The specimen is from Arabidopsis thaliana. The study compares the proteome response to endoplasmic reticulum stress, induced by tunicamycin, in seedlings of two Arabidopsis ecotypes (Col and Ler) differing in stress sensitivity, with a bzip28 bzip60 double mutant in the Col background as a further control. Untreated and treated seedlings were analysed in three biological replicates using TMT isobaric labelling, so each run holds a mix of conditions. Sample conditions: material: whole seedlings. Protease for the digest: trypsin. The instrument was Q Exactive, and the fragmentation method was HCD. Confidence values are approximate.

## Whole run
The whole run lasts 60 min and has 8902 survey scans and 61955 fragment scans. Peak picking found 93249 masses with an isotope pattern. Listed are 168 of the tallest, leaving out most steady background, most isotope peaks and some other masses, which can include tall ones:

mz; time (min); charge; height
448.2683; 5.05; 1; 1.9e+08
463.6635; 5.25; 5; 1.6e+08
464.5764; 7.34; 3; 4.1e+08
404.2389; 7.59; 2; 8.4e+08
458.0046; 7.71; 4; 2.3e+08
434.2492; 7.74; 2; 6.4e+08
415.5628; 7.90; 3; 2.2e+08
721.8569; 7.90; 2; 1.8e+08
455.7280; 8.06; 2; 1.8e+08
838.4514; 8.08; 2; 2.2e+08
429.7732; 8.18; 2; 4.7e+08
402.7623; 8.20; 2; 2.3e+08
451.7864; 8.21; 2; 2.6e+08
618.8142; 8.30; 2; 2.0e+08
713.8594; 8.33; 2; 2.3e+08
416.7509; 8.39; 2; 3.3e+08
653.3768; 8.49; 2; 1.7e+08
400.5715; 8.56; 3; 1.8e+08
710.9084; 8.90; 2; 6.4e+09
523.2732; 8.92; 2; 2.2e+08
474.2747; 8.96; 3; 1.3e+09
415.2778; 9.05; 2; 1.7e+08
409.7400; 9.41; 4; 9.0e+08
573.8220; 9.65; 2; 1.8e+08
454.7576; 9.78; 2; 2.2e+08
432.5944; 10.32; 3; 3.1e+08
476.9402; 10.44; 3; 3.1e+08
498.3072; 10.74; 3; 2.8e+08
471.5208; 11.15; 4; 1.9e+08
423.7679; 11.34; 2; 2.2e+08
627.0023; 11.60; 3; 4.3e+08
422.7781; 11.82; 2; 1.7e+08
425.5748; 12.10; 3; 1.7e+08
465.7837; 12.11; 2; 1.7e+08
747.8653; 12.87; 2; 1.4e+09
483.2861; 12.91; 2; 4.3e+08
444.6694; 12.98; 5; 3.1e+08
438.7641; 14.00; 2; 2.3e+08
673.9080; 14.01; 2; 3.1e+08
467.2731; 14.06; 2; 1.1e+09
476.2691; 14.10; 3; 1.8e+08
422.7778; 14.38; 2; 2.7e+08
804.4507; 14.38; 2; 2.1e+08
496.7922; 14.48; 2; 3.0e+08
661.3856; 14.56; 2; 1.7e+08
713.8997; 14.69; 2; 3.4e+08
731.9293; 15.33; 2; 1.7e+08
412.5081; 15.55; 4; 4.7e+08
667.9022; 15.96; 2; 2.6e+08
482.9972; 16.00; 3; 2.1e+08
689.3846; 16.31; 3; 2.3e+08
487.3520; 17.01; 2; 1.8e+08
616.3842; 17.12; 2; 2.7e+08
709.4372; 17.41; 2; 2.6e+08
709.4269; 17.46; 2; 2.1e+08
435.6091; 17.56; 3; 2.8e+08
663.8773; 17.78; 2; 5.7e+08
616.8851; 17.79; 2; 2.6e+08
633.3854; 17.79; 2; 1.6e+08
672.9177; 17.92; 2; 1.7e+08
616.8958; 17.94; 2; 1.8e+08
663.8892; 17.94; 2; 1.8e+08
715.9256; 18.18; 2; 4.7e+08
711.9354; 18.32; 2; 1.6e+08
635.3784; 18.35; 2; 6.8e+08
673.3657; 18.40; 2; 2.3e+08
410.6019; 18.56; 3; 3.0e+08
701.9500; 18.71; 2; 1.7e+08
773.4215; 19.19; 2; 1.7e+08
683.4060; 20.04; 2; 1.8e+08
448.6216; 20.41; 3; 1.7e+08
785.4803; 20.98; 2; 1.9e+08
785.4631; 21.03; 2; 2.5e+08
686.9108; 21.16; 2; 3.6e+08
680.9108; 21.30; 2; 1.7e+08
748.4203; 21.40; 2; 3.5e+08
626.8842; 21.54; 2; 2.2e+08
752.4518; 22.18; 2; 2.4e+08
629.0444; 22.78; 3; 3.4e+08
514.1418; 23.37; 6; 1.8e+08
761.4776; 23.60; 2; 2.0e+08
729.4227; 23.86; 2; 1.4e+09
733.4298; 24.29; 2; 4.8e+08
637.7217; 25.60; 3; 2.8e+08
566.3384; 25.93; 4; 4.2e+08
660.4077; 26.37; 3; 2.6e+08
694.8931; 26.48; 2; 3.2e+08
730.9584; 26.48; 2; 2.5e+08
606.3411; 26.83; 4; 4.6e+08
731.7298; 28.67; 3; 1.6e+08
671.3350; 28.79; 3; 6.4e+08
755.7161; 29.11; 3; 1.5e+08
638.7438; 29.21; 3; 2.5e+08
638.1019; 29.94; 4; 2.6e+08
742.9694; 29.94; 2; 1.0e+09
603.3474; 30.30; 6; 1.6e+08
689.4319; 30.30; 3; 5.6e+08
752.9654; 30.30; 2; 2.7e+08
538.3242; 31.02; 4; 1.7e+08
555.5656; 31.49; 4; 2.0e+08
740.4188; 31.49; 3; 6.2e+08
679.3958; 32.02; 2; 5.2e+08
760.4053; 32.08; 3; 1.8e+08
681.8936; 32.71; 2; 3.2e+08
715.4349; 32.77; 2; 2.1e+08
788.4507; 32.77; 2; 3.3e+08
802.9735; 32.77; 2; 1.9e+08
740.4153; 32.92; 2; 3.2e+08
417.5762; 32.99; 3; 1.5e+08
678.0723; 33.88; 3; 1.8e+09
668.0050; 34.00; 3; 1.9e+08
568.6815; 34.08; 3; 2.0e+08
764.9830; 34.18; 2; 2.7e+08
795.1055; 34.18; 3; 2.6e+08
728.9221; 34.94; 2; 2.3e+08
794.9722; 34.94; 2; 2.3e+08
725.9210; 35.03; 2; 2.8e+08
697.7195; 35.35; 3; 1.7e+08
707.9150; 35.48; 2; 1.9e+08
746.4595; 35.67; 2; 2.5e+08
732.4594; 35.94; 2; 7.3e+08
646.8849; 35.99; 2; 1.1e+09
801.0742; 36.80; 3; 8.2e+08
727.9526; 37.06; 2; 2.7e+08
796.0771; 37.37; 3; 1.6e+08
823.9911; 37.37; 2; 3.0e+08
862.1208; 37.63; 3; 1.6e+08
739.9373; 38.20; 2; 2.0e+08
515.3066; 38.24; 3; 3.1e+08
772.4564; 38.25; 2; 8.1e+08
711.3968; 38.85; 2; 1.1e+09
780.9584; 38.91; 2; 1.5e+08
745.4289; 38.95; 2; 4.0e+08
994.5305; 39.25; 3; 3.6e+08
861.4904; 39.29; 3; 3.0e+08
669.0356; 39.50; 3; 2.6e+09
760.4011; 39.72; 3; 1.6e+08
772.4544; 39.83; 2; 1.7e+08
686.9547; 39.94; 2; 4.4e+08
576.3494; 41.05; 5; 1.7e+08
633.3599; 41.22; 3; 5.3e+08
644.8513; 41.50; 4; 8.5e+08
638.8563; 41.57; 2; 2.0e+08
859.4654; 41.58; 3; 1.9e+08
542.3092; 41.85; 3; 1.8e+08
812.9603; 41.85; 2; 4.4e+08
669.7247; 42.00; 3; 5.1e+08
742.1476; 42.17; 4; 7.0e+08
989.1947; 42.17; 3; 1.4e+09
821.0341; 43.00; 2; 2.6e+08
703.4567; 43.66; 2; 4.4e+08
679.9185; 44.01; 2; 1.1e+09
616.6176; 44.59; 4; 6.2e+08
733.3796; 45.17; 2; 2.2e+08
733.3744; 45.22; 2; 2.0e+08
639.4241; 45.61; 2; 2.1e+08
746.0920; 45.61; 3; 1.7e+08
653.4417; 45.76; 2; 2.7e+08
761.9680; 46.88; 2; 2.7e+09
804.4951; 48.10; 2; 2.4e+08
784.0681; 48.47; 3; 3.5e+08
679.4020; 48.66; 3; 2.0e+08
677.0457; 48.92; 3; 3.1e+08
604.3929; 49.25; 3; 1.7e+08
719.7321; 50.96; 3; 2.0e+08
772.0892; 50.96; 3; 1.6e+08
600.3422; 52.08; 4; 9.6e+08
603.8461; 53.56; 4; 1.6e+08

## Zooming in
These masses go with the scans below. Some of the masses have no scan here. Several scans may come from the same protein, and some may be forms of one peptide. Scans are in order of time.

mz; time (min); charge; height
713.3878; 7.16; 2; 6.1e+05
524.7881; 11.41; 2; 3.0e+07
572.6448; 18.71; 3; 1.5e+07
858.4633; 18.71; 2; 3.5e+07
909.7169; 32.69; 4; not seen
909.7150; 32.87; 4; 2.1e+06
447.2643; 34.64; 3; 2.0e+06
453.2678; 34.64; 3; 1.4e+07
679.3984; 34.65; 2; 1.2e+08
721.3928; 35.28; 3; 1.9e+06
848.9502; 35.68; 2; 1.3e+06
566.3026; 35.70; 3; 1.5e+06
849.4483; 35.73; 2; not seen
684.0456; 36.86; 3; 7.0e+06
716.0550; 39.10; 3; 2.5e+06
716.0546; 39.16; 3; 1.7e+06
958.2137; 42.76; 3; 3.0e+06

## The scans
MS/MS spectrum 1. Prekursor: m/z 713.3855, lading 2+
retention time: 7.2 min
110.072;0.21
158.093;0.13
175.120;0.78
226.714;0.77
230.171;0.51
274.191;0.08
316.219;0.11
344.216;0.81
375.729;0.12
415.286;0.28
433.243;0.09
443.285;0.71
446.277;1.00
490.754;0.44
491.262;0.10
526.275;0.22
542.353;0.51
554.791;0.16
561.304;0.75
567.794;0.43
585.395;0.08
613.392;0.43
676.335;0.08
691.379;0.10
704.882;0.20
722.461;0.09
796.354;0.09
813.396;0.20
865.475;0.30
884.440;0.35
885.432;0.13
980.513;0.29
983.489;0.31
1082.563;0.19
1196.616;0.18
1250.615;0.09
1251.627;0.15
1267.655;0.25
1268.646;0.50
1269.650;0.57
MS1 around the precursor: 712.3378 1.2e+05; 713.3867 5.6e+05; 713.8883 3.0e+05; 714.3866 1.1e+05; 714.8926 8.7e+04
Rank 1: [TMT6plex]-NVVAHDDATVR (confidence 90%)
Protein: AT5g01210/F7J8_190 (At5g01210, Q9LFB5)
Labelled peaks:
- 175.12: y1 +R
- 274.19: y2 +V
- 446.28: y4 +AT
- 561.30: y5 +D
- 676.34: y6 +D
- 813.40: y7 +H
- 884.44: y8 +A
- 983.49: y9 +V
- 1082.56: y10 +V
- 344.22: b1 +[TMT6plex]-N
- 443.29: b2 +V
- 542.35: b3 +V
- 613.39: b4 +A
- 375.73: b5^2 +H
- 865.48: b6 +D
- 433.24: b6^2
- 980.51: b7 +D
- 490.75: b7^2
- 526.28: b8^2 +A
- 158.09: y1-NH3
- 796.35: y7-NH3
- 567.79: b9-H2O^2
- 316.22: a1
- 415.29: a2
- 585.40: a4
- 704.88: precursor-NH3^2
- 110.07: imm(H)
- 230.17: cleaved tag
- 491.26: b7^2 isotope
- 885.43: y8 isotope

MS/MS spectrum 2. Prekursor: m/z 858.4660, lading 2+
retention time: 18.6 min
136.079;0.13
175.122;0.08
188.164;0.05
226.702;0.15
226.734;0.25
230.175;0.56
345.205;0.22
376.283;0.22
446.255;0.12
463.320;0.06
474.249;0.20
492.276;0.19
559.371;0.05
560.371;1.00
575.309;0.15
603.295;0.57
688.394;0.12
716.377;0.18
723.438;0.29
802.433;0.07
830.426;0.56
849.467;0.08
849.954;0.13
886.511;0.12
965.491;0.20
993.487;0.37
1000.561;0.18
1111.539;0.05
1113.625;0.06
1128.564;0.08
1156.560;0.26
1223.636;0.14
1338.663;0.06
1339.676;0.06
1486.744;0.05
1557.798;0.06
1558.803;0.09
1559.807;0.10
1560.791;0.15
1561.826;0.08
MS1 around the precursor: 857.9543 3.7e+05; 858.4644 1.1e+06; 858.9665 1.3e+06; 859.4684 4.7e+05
Rank 1: [TMT6plex]-DEEINYYPSK[TMT6plex] (confidence 99%)
Protein: Catalase-3 (CAT3, Q42547)
Labelled peaks:
- 376.28: y1 +K[TMT6plex]
- 463.32: y2 +S
- 560.37: y3 +P
- 723.44: y4 +Y
- 886.51: y5 +Y
- 1000.56: y6 +N
- 1113.63: y7 +I
- 345.21: b1 +[TMT6plex]-D
- 474.25: b2 +E
- 603.30: b3 +E
- 716.38: b4 +I
- 830.43: b5 +N
- 993.49: b6 +Y
- 1156.56: b7 +Y
- 446.26: a2
- 688.39: a4
- 802.43: a5
- 965.49: a6
- 1128.56: a7
- 849.47: precursor-H2O^2
- 849.95: precursor-NH3^2
- 136.08: imm(Y)
- 230.18: cleaved tag

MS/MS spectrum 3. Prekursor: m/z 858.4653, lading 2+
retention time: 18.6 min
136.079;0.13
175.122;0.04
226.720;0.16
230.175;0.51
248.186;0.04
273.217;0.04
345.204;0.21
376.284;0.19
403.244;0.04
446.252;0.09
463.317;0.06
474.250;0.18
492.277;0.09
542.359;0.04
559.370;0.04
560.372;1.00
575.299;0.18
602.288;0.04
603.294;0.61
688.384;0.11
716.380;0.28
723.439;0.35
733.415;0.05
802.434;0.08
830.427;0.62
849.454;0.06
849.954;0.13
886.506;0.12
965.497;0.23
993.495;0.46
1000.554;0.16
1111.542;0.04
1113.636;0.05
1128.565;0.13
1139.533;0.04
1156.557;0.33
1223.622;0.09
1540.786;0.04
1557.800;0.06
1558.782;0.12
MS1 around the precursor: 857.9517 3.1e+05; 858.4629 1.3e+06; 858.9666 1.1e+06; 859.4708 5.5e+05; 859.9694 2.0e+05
The same precursor as scan 2 and at about the same time. Recurring here: that scan's b7, y1, y2, y3, y4, y5, y6 and y7.
Rank 1: [TMT6plex]-DEEINYYPSK[TMT6plex] (confidence 99%)
Protein: Catalase-3 (CAT3, Q42547)
Labelled peaks:
- 376.28: y1 +K[TMT6plex]
- 463.32: y2 +S
- 560.37: y3 +P
- 723.44: y4 +Y
- 886.51: y5 +Y
- 1000.55: y6 +N
- 1113.64: y7 +I
- 345.20: b1 +[TMT6plex]-D
- 474.25: b2 +E
- 603.29: b3 +E
- 716.38: b4 +I
- 830.43: b5 +N
- 993.50: b6 +Y
- 1156.56: b7 +Y
- 542.36: y3-H2O
- 1139.53: b7-NH3
- 446.25: a2
- 575.30: a3
- 688.38: a4
- 802.43: a5
- 965.50: a6
- 1128.57: a7
- 849.45: precursor-H2O^2
- 849.95: precursor-NH3^2
- 136.08: imm(Y)
- 230.18: cleaved tag

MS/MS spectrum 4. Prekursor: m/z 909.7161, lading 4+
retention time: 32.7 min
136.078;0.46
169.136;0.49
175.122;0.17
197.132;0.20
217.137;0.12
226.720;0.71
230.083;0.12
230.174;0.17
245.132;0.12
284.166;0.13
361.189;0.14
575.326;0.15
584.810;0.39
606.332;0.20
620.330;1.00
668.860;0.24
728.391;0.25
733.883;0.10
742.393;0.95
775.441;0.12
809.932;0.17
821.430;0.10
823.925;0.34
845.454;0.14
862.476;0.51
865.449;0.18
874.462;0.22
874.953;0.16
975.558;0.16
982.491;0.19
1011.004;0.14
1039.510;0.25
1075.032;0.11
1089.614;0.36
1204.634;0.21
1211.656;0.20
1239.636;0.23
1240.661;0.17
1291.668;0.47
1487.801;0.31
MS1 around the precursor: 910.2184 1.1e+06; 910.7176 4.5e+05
Rank 1: [TMT6plex]-YRPSSAYNAPFYTTN[Deamidated]GGAPVSNNISSLTIGER as its M+1 isotope (confidence 70%); or [TMT6plex]-YRPSSAYNAPFYTTNGGAPVSN[Deamidated]NISSLTIGER as its M+1 isotope (confidence 15%)
Protein: Catalase-3 (CAT3, Q42547)
Labelled peaks, assuming the first:
- 175.12: y1 +R
- 361.19: y3 +GE
- 575.33: y5 +TI
- 775.44: y7 +SL
- 862.48: y8 +S
- 975.56: y9 +I
- 1089.61: y10 +N
- 584.81: b8^2
- 620.33: b9^2 +A
- 668.86: b10^2 +P
- 742.39: b11^2 +F
- 823.93: b12^2 +Y
- 982.49: b15^2 +TTN[Deamidated]
- 1011.00: b16^2 +G
- 1039.51: b17^2 +G
- 1075.03: b18^2 +A
- 845.45: y8-NH3
- 733.88: b11-NH3^2
- 865.45: b13-H2O^2
- 169.14: int PV-CO
- 197.13: int PV
- 217.14: int PF-CO
- 230.08: int N[Deamidated]GG
- 245.13: int PF
- 284.17: int PVS
- 136.08: imm(Y)
- 230.17: cleaved tag

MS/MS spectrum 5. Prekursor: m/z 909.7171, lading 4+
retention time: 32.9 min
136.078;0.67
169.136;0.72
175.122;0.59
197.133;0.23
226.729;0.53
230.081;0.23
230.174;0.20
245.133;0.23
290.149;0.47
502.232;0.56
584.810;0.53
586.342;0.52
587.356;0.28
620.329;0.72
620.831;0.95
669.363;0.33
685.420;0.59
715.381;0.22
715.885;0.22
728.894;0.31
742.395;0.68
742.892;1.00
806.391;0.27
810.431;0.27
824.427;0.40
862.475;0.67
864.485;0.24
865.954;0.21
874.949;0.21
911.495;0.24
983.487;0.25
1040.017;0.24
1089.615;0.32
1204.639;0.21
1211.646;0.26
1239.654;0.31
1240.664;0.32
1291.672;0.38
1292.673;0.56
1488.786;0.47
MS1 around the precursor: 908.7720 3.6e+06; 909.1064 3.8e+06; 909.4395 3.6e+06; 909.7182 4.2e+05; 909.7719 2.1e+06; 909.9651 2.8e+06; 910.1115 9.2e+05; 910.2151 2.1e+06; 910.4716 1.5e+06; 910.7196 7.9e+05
Rank 1: [TMT6plex]-YRPSSAYNAPFYTTNGGAPVSN[Deamidated]NISSLTIGER as its M+1 isotope (confidence 80%); or [TMT6plex]-YRPSSAYNAPFYTTNGGAPVSNN[Deamidated]ISSLTIGER as its M+1 isotope (confidence 5%)
Protein: Catalase-3 (CAT3, Q42547)
Labelled peaks, assuming the first:
- 175.12: y1 +R
- 862.48: y8
- 1089.62: y10 +NI
- 1204.64: y11 +N[Deamidated]
- 1291.67: y12 +S
- 584.81: b8^2
- 1239.65: b9 +A
- 620.33: b9^2
- 742.40: b11^2 +PF
- 1211.65: a9
- 136.08: imm(Y)
- 230.17: cleaved tag
- 620.83: b9^2 isotope
- 742.89: b11^2 isotope
- 1240.66: b9 isotope
- 1292.67: y12 isotope

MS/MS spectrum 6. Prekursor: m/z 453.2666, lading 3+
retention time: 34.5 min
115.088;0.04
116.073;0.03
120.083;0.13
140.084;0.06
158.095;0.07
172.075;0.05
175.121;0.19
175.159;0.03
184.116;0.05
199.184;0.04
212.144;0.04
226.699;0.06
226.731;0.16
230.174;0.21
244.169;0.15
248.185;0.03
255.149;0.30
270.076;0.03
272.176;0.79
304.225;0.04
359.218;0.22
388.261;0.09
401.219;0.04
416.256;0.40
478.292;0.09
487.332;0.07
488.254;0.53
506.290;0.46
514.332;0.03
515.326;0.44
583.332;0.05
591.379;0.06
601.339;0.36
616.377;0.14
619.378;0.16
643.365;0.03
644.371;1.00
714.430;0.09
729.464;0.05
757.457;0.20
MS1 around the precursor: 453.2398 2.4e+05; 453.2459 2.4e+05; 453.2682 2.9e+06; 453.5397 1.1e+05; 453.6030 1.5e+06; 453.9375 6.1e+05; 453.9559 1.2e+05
Rank 1: [TMT6plex]-WVEILSEPR (confidence 99%)
Protein: Catalase-3 (CAT3, Q42547)
Labelled peaks:
- 175.12: y1 +R
- 272.18: y2 +P
- 401.22: y3 +E
- 488.25: y4 +S
- 601.34: y5 +L
- 714.43: y6 +I
- 416.26: b1 +[TMT6plex]-W
- 515.33: b2 +V
- 644.37: b3 +E
- 757.46: b4 +I
- 158.10: y1-NH3
- 255.15: y2-NH3
- 583.33: y5-H2O
- 388.26: a1
- 487.33: a2
- 616.38: a3
- 729.46: a4
- 230.17: cleaved tag

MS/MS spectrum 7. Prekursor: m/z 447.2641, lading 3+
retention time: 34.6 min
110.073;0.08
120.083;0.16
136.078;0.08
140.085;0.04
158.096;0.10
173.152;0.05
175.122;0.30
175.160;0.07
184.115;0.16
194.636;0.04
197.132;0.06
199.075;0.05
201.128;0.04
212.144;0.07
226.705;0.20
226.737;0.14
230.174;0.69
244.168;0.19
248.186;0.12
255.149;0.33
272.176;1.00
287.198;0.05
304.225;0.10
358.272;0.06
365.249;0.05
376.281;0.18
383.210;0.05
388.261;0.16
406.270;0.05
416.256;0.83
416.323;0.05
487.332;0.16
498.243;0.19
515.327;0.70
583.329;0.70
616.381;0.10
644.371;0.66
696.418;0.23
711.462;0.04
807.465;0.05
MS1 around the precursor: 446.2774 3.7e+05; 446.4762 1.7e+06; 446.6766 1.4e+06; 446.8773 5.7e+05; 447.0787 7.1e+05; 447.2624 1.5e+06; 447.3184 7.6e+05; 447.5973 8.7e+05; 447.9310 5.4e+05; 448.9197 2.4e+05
Compared with scan 6, this peptide measures about 18.01 Da lighter. Shared peaks include scan 6's b1, b2, b3, y1 and y2. Moved by the same mass: that scan's y3 to 383.21, y5 to 583.33, y6 to 696.42.
Rank 1: [TMT6plex]-WVEILSE[Dehydrated]PR (confidence 50%); or [TMT6plex]-WVEILS[Dehydrated]EPR (confidence 35%)
Protein: Catalase-3 (CAT3, Q42547)
Labelled peaks, assuming the first:
- 175.12: y1 +R
- 272.18: y2 +P
- 383.21: y3 +E[Dehydrated]
- 583.33: y5 +LS
- 696.42: y6 +I
- 416.26: b1 +[TMT6plex]-W
- 515.33: b2 +V
- 644.37: b3 +E
- 158.10: y1-NH3
- 255.15: y2-NH3
- 388.26: a1
- 487.33: a2
- 616.38: a3
- 199.08: int SE[Dehydrated]
- 201.13: int LS
- 230.17: cleaved tag

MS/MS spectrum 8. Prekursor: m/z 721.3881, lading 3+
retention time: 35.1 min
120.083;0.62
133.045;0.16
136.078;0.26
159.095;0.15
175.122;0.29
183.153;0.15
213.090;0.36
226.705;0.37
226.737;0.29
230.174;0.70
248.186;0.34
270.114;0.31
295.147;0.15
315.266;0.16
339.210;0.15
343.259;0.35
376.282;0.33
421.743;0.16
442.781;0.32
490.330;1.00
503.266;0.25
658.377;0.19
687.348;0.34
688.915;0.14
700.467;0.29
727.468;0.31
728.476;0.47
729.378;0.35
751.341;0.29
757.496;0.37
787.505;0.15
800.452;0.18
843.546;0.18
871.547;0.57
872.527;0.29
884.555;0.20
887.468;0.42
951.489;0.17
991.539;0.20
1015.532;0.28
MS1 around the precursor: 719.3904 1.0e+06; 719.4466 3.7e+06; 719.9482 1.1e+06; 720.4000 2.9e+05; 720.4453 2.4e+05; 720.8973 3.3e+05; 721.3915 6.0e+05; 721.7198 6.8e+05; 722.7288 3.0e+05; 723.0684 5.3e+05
Rank 1: [TMT6plex]-LFPLGNPDGASITM[Oxidation]GSSPR (confidence 99%)
Protein: AT5g01210/F7J8_190 (At5g01210, Q9LFB5)
Labelled peaks:
- 175.12: y1 +R
- 503.27: y5
- 751.34: y7 +TM[Oxidation]
- 951.49: y9 +SI
- 343.26: b1 +[TMT6plex]-L
- 490.33: b2 +F
- 700.47: b4 +PL
- 757.50: b5 +G
- 871.55: b6 +N
- 687.35: y7-CH4SO
- 800.45: y8-CH4SO
- 887.47: y9-CH4SO
- 1015.53: y11-CH4SO
- 315.27: a1
- 843.55: a6
- 270.11: int PDG
- 120.08: imm(F)
- 230.17: cleaved tag

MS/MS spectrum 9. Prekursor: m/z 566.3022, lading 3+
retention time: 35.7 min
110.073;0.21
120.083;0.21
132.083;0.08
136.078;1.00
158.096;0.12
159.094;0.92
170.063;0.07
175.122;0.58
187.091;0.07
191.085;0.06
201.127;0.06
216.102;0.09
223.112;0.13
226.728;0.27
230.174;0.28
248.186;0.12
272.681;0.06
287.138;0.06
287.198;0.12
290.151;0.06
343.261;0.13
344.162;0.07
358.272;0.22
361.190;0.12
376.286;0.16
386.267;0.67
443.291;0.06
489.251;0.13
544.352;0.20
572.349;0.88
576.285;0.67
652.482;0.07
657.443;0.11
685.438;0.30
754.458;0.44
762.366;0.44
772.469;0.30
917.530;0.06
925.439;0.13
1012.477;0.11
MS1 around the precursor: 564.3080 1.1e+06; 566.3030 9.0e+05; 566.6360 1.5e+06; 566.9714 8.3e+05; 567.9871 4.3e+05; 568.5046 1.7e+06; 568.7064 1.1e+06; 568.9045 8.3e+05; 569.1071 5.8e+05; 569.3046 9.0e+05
Rank 1: [TMT6plex]-GVWISYWSQADR (confidence 99%)
Protein: a variant or close relative of Catalase-3 (CAT3, Q42547)
Labelled peaks:
- 175.12: y1 +R
- 290.15: y2 +D
- 361.19: y3 +A
- 489.25: y4 +Q
- 576.29: y5 +S
- 762.37: y6 +W
- 925.44: y7 +Y
- 1012.48: y8 +S
- 287.20: b1 +[TMT6plex]-G
- 386.27: b2 +V
- 572.35: b3 +W
- 685.44: b4 +I
- 772.47: b5 +S
- 158.10: y1-NH3
- 344.16: y3-NH3
- 754.46: b5-H2O
- 917.53: b6-H2O
- 358.27: a2
- 544.35: a3
- 657.44: a4
- 201.13: int IS
- 216.10: int SQ
- 287.14: int SQA
- 136.08: imm(Y)
- 159.09: imm(W)
- 230.17: cleaved tag

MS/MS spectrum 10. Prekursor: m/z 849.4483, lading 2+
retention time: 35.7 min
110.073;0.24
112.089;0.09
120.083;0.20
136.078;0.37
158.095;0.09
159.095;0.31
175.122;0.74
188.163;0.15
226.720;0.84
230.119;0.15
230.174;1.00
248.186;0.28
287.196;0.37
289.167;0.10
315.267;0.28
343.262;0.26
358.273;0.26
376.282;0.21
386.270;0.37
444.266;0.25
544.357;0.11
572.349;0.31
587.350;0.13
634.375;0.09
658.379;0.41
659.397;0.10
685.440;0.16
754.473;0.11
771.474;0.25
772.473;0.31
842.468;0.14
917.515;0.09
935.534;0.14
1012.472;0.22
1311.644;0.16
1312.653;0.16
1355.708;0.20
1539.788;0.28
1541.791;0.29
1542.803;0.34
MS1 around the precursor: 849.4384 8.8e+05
Rank 1: [TMT6plex]-GVWISYWSQADR as its M+1 isotope (confidence 99%)
Protein: a variant or close relative of Catalase-3 (CAT3, Q42547)
Labelled peaks:
- 175.12: y1 +R
- 1012.47: y8
- 1311.64: y10 +WI
- 287.20: b1 +[TMT6plex]-G
- 386.27: b2 +V
- 572.35: b3 +W
- 685.44: b4 +I
- 772.47: b5 +S
- 935.53: b6 +Y
- 158.10: y1-NH3
- 754.47: b5-H2O
- 917.52: b6-H2O
- 358.27: a2
- 544.36: a3
- 112.09: imm(R-NH3)
- 136.08: imm(Y)
- 159.10: imm(W)
- 230.17: cleaved tag
- 1312.65: y10 isotope

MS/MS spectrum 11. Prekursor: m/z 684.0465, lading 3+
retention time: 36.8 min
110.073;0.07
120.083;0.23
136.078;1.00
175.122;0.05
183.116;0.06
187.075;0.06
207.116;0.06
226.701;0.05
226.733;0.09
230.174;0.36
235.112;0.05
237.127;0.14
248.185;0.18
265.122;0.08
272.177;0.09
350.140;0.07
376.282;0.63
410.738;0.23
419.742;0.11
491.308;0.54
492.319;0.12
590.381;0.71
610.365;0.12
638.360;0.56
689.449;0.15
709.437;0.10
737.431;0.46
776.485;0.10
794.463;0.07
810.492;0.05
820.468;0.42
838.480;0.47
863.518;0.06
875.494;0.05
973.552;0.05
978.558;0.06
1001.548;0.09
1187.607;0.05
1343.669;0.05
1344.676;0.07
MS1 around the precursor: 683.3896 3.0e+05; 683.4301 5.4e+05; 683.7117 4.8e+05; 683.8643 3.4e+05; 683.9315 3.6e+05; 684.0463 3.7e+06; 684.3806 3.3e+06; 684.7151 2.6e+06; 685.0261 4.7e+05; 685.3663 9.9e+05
Rank 1: [TMT6plex]-GFGFVTYADSSVVDK[TMT6plex] (confidence 99%)
Protein: RRM domain-containing protein (C24_LOCUS24044, A0A5S9Y9L8)
Labelled peaks:
- 376.28: y1 +K[TMT6plex]
- 491.31: y2 +D
- 590.38: y3 +V
- 689.45: y4 +V
- 776.49: y5 +S
- 863.52: y6 +S
- 638.36: b4
- 737.43: b5 +V
- 838.48: b6 +T
- 1001.55: b7 +Y
- 1187.61: b9 +AD
- 820.47: b6-H2O
- 1343.67: b11-H2O
- 610.37: a4
- 709.44: a5
- 810.49: a6
- 973.55: a7
- 187.08: int AD
- 207.12: int YA-CO
- 235.11: int YA
- 237.13: int TY-CO
- 265.12: int TY
- 350.14: int YAD
- 120.08: imm(F)
- 136.08: imm(Y)
- 230.17: cleaved tag
- 492.32: y2 isotope
- 1344.68: b11-H2O isotope

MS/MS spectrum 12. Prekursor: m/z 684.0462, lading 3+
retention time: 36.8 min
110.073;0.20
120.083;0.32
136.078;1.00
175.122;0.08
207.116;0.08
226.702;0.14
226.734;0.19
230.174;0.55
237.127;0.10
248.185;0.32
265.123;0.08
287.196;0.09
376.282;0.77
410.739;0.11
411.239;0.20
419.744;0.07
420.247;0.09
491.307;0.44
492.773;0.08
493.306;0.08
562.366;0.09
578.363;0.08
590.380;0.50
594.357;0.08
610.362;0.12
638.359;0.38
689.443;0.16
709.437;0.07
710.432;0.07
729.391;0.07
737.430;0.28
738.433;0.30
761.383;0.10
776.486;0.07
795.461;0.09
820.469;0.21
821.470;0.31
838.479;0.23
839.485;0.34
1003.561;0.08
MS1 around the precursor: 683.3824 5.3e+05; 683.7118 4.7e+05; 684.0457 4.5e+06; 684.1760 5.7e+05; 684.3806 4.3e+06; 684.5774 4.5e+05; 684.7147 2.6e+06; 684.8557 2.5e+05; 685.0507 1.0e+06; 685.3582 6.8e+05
The same precursor as scan 11 and at about the same time. The peaks in common include scan 11's b4, b5, b6, y1, y2, y3 and y5.
Rank 1: [TMT6plex]-GFGFVTYADSSVVDK[TMT6plex] (confidence 99%)
Protein: RRM domain-containing protein (C24_LOCUS24044, A0A5S9Y9L8)
Labelled peaks:
- 376.28: y1 +K[TMT6plex]
- 491.31: y2 +D
- 590.38: y3 +V
- 776.49: y5 +SV
- 287.20: b1 +[TMT6plex]-G
- 638.36: b4 +FGF
- 737.43: b5 +V
- 838.48: b6 +T
- 820.47: b6-H2O
- 610.36: a4
- 709.44: a5
- 237.13: int TY-CO
- 265.12: int TY
- 120.08: imm(F)
- 136.08: imm(Y)
- 230.17: cleaved tag

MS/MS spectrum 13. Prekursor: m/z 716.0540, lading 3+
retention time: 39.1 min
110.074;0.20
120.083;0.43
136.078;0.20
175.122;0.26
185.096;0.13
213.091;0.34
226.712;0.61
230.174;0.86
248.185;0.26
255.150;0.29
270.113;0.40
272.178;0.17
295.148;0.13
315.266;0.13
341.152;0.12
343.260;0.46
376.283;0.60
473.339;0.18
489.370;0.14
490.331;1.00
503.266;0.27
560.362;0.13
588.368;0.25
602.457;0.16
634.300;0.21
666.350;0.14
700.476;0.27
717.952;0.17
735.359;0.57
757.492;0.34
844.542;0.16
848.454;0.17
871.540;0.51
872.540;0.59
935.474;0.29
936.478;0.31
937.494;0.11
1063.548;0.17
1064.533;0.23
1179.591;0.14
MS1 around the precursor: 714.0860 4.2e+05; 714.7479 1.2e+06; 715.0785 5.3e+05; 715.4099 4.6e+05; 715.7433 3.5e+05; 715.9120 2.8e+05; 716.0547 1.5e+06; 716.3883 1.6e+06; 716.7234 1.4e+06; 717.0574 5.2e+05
Compared with scan 8, this peptide measures about 16.00 Da lighter. Shared peaks include scan 8's b1, b2, b4, b5, b6, y1 and y5. Shifted by that mass: scan 8's y9 to 935.47.
Rank 1: [TMT6plex]-LFPLGNPDGASITMGSSPR (confidence 99%)
Protein: AT5g01210/F7J8_190 (At5g01210, Q9LFB5)
Labelled peaks:
- 175.12: y1 +R
- 272.18: y2 +P
- 503.27: y5 +GSS
- 634.30: y6 +M
- 735.36: y7 +T
- 848.45: y8 +I
- 935.47: y9 +S
- 1063.55: y11 +GA
- 343.26: b1 +[TMT6plex]-L
- 490.33: b2 +F
- 700.48: b4 +PL
- 757.49: b5 +G
- 871.54: b6 +N
- 255.15: y2-NH3
- 315.27: a1
- 185.10: int SP
- 213.09: int PD
- 270.11: int PDG
- 341.15: int PDGA
- 120.08: imm(F)
- 230.17: cleaved tag
- 936.48: y9 isotope
- 937.49: y9 2nd isotope

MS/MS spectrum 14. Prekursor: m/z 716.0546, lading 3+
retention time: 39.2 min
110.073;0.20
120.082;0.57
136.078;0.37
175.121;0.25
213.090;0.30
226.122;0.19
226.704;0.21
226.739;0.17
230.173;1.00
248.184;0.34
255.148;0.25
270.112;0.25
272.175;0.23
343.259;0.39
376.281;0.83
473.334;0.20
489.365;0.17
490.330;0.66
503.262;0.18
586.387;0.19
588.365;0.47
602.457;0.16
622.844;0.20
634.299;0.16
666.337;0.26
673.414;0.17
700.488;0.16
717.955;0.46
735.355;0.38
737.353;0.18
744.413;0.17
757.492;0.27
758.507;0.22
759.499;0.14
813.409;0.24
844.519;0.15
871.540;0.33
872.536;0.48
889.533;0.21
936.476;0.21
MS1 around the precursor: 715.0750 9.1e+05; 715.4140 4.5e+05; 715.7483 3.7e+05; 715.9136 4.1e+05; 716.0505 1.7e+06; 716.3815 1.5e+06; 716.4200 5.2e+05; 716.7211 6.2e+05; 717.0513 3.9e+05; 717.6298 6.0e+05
Same precursor as scan 13 and at about the same time. The peaks in common include that scan's b2, b5, b6, y1, y2, y5, y6 and y7.
Rank 1: [TMT6plex]-LFPLGNPDGASITMGSSPR (confidence 99%)
Protein: AT5g01210/F7J8_190 (At5g01210, Q9LFB5)
Labelled peaks:
- 175.12: y1 +R
- 272.18: y2 +P
- 503.26: y5 +GSS
- 634.30: y6 +M
- 735.36: y7 +T
- 343.26: b1 +[TMT6plex]-L
- 490.33: b2 +F
- 757.49: b5 +PLG
- 871.54: b6 +N
- 255.15: y2-NH3
- 270.11: int PDG
- 120.08: imm(F)
- 230.17: cleaved tag
- 758.51: b5 isotope
- 759.50: b5 2nd isotope

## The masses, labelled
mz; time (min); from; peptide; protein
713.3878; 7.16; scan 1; [TMT6plex]-NVVAHDDATVR; AT5g01210/F7J8_190 (Q9LFB5)
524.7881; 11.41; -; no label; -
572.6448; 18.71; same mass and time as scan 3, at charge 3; [TMT6plex]-DEEINYYPSK[TMT6plex]; CAT3
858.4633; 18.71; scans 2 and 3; [TMT6plex]-DEEINYYPSK[TMT6plex]; CAT3
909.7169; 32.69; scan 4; [TMT6plex]-YRPSSAYNAPFYTTN[Deamidated]GGAPVSNNISSLTIGER as its M+1 isotope (uncertain); CAT3
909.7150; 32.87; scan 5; [TMT6plex]-YRPSSAYNAPFYTTNGGAPVSN[Deamidated]NISSLTIGER as its M+1 isotope (uncertain); CAT3
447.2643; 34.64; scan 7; [TMT6plex]-WVEILSE[Dehydrated]PR (site uncertain); CAT3
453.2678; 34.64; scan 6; [TMT6plex]-WVEILSEPR; CAT3
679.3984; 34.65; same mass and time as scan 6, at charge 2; [TMT6plex]-WVEILSEPR; CAT3
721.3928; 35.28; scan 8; [TMT6plex]-LFPLGNPDGASITM[Oxidation]GSSPR; AT5g01210/F7J8_190 (Q9LFB5)
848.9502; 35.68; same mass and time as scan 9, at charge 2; [TMT6plex]-GVWISYWSQADR; a variant or close relative of CAT3
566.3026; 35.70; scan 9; [TMT6plex]-GVWISYWSQADR; a variant or close relative of CAT3
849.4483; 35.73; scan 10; [TMT6plex]-GVWISYWSQADR as its M+1 isotope; a variant or close relative of CAT3
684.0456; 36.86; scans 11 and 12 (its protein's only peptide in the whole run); [TMT6plex]-GFGFVTYADSSVVDK[TMT6plex]; RRM domain-containing protein (A0A5S9Y9L8) (rests on one peptide)
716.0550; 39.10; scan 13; [TMT6plex]-LFPLGNPDGASITMGSSPR; AT5g01210/F7J8_190 (Q9LFB5)
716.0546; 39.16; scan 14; [TMT6plex]-LFPLGNPDGASITMGSSPR; AT5g01210/F7J8_190 (Q9LFB5)
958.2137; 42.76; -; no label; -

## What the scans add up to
- Scans 1, 8, 13 and 14: 2 peptides of AT5g01210/F7J8_190 (At5g01210, Q9LFB5). These scans cover residues 364-374 and 386-404 of its 475 residues.
- Scans 2, 3, 4, 5, 6, 7, 9 and 10: 4 peptides of Catalase-3 (CAT3, Q42547) or of its close relatives.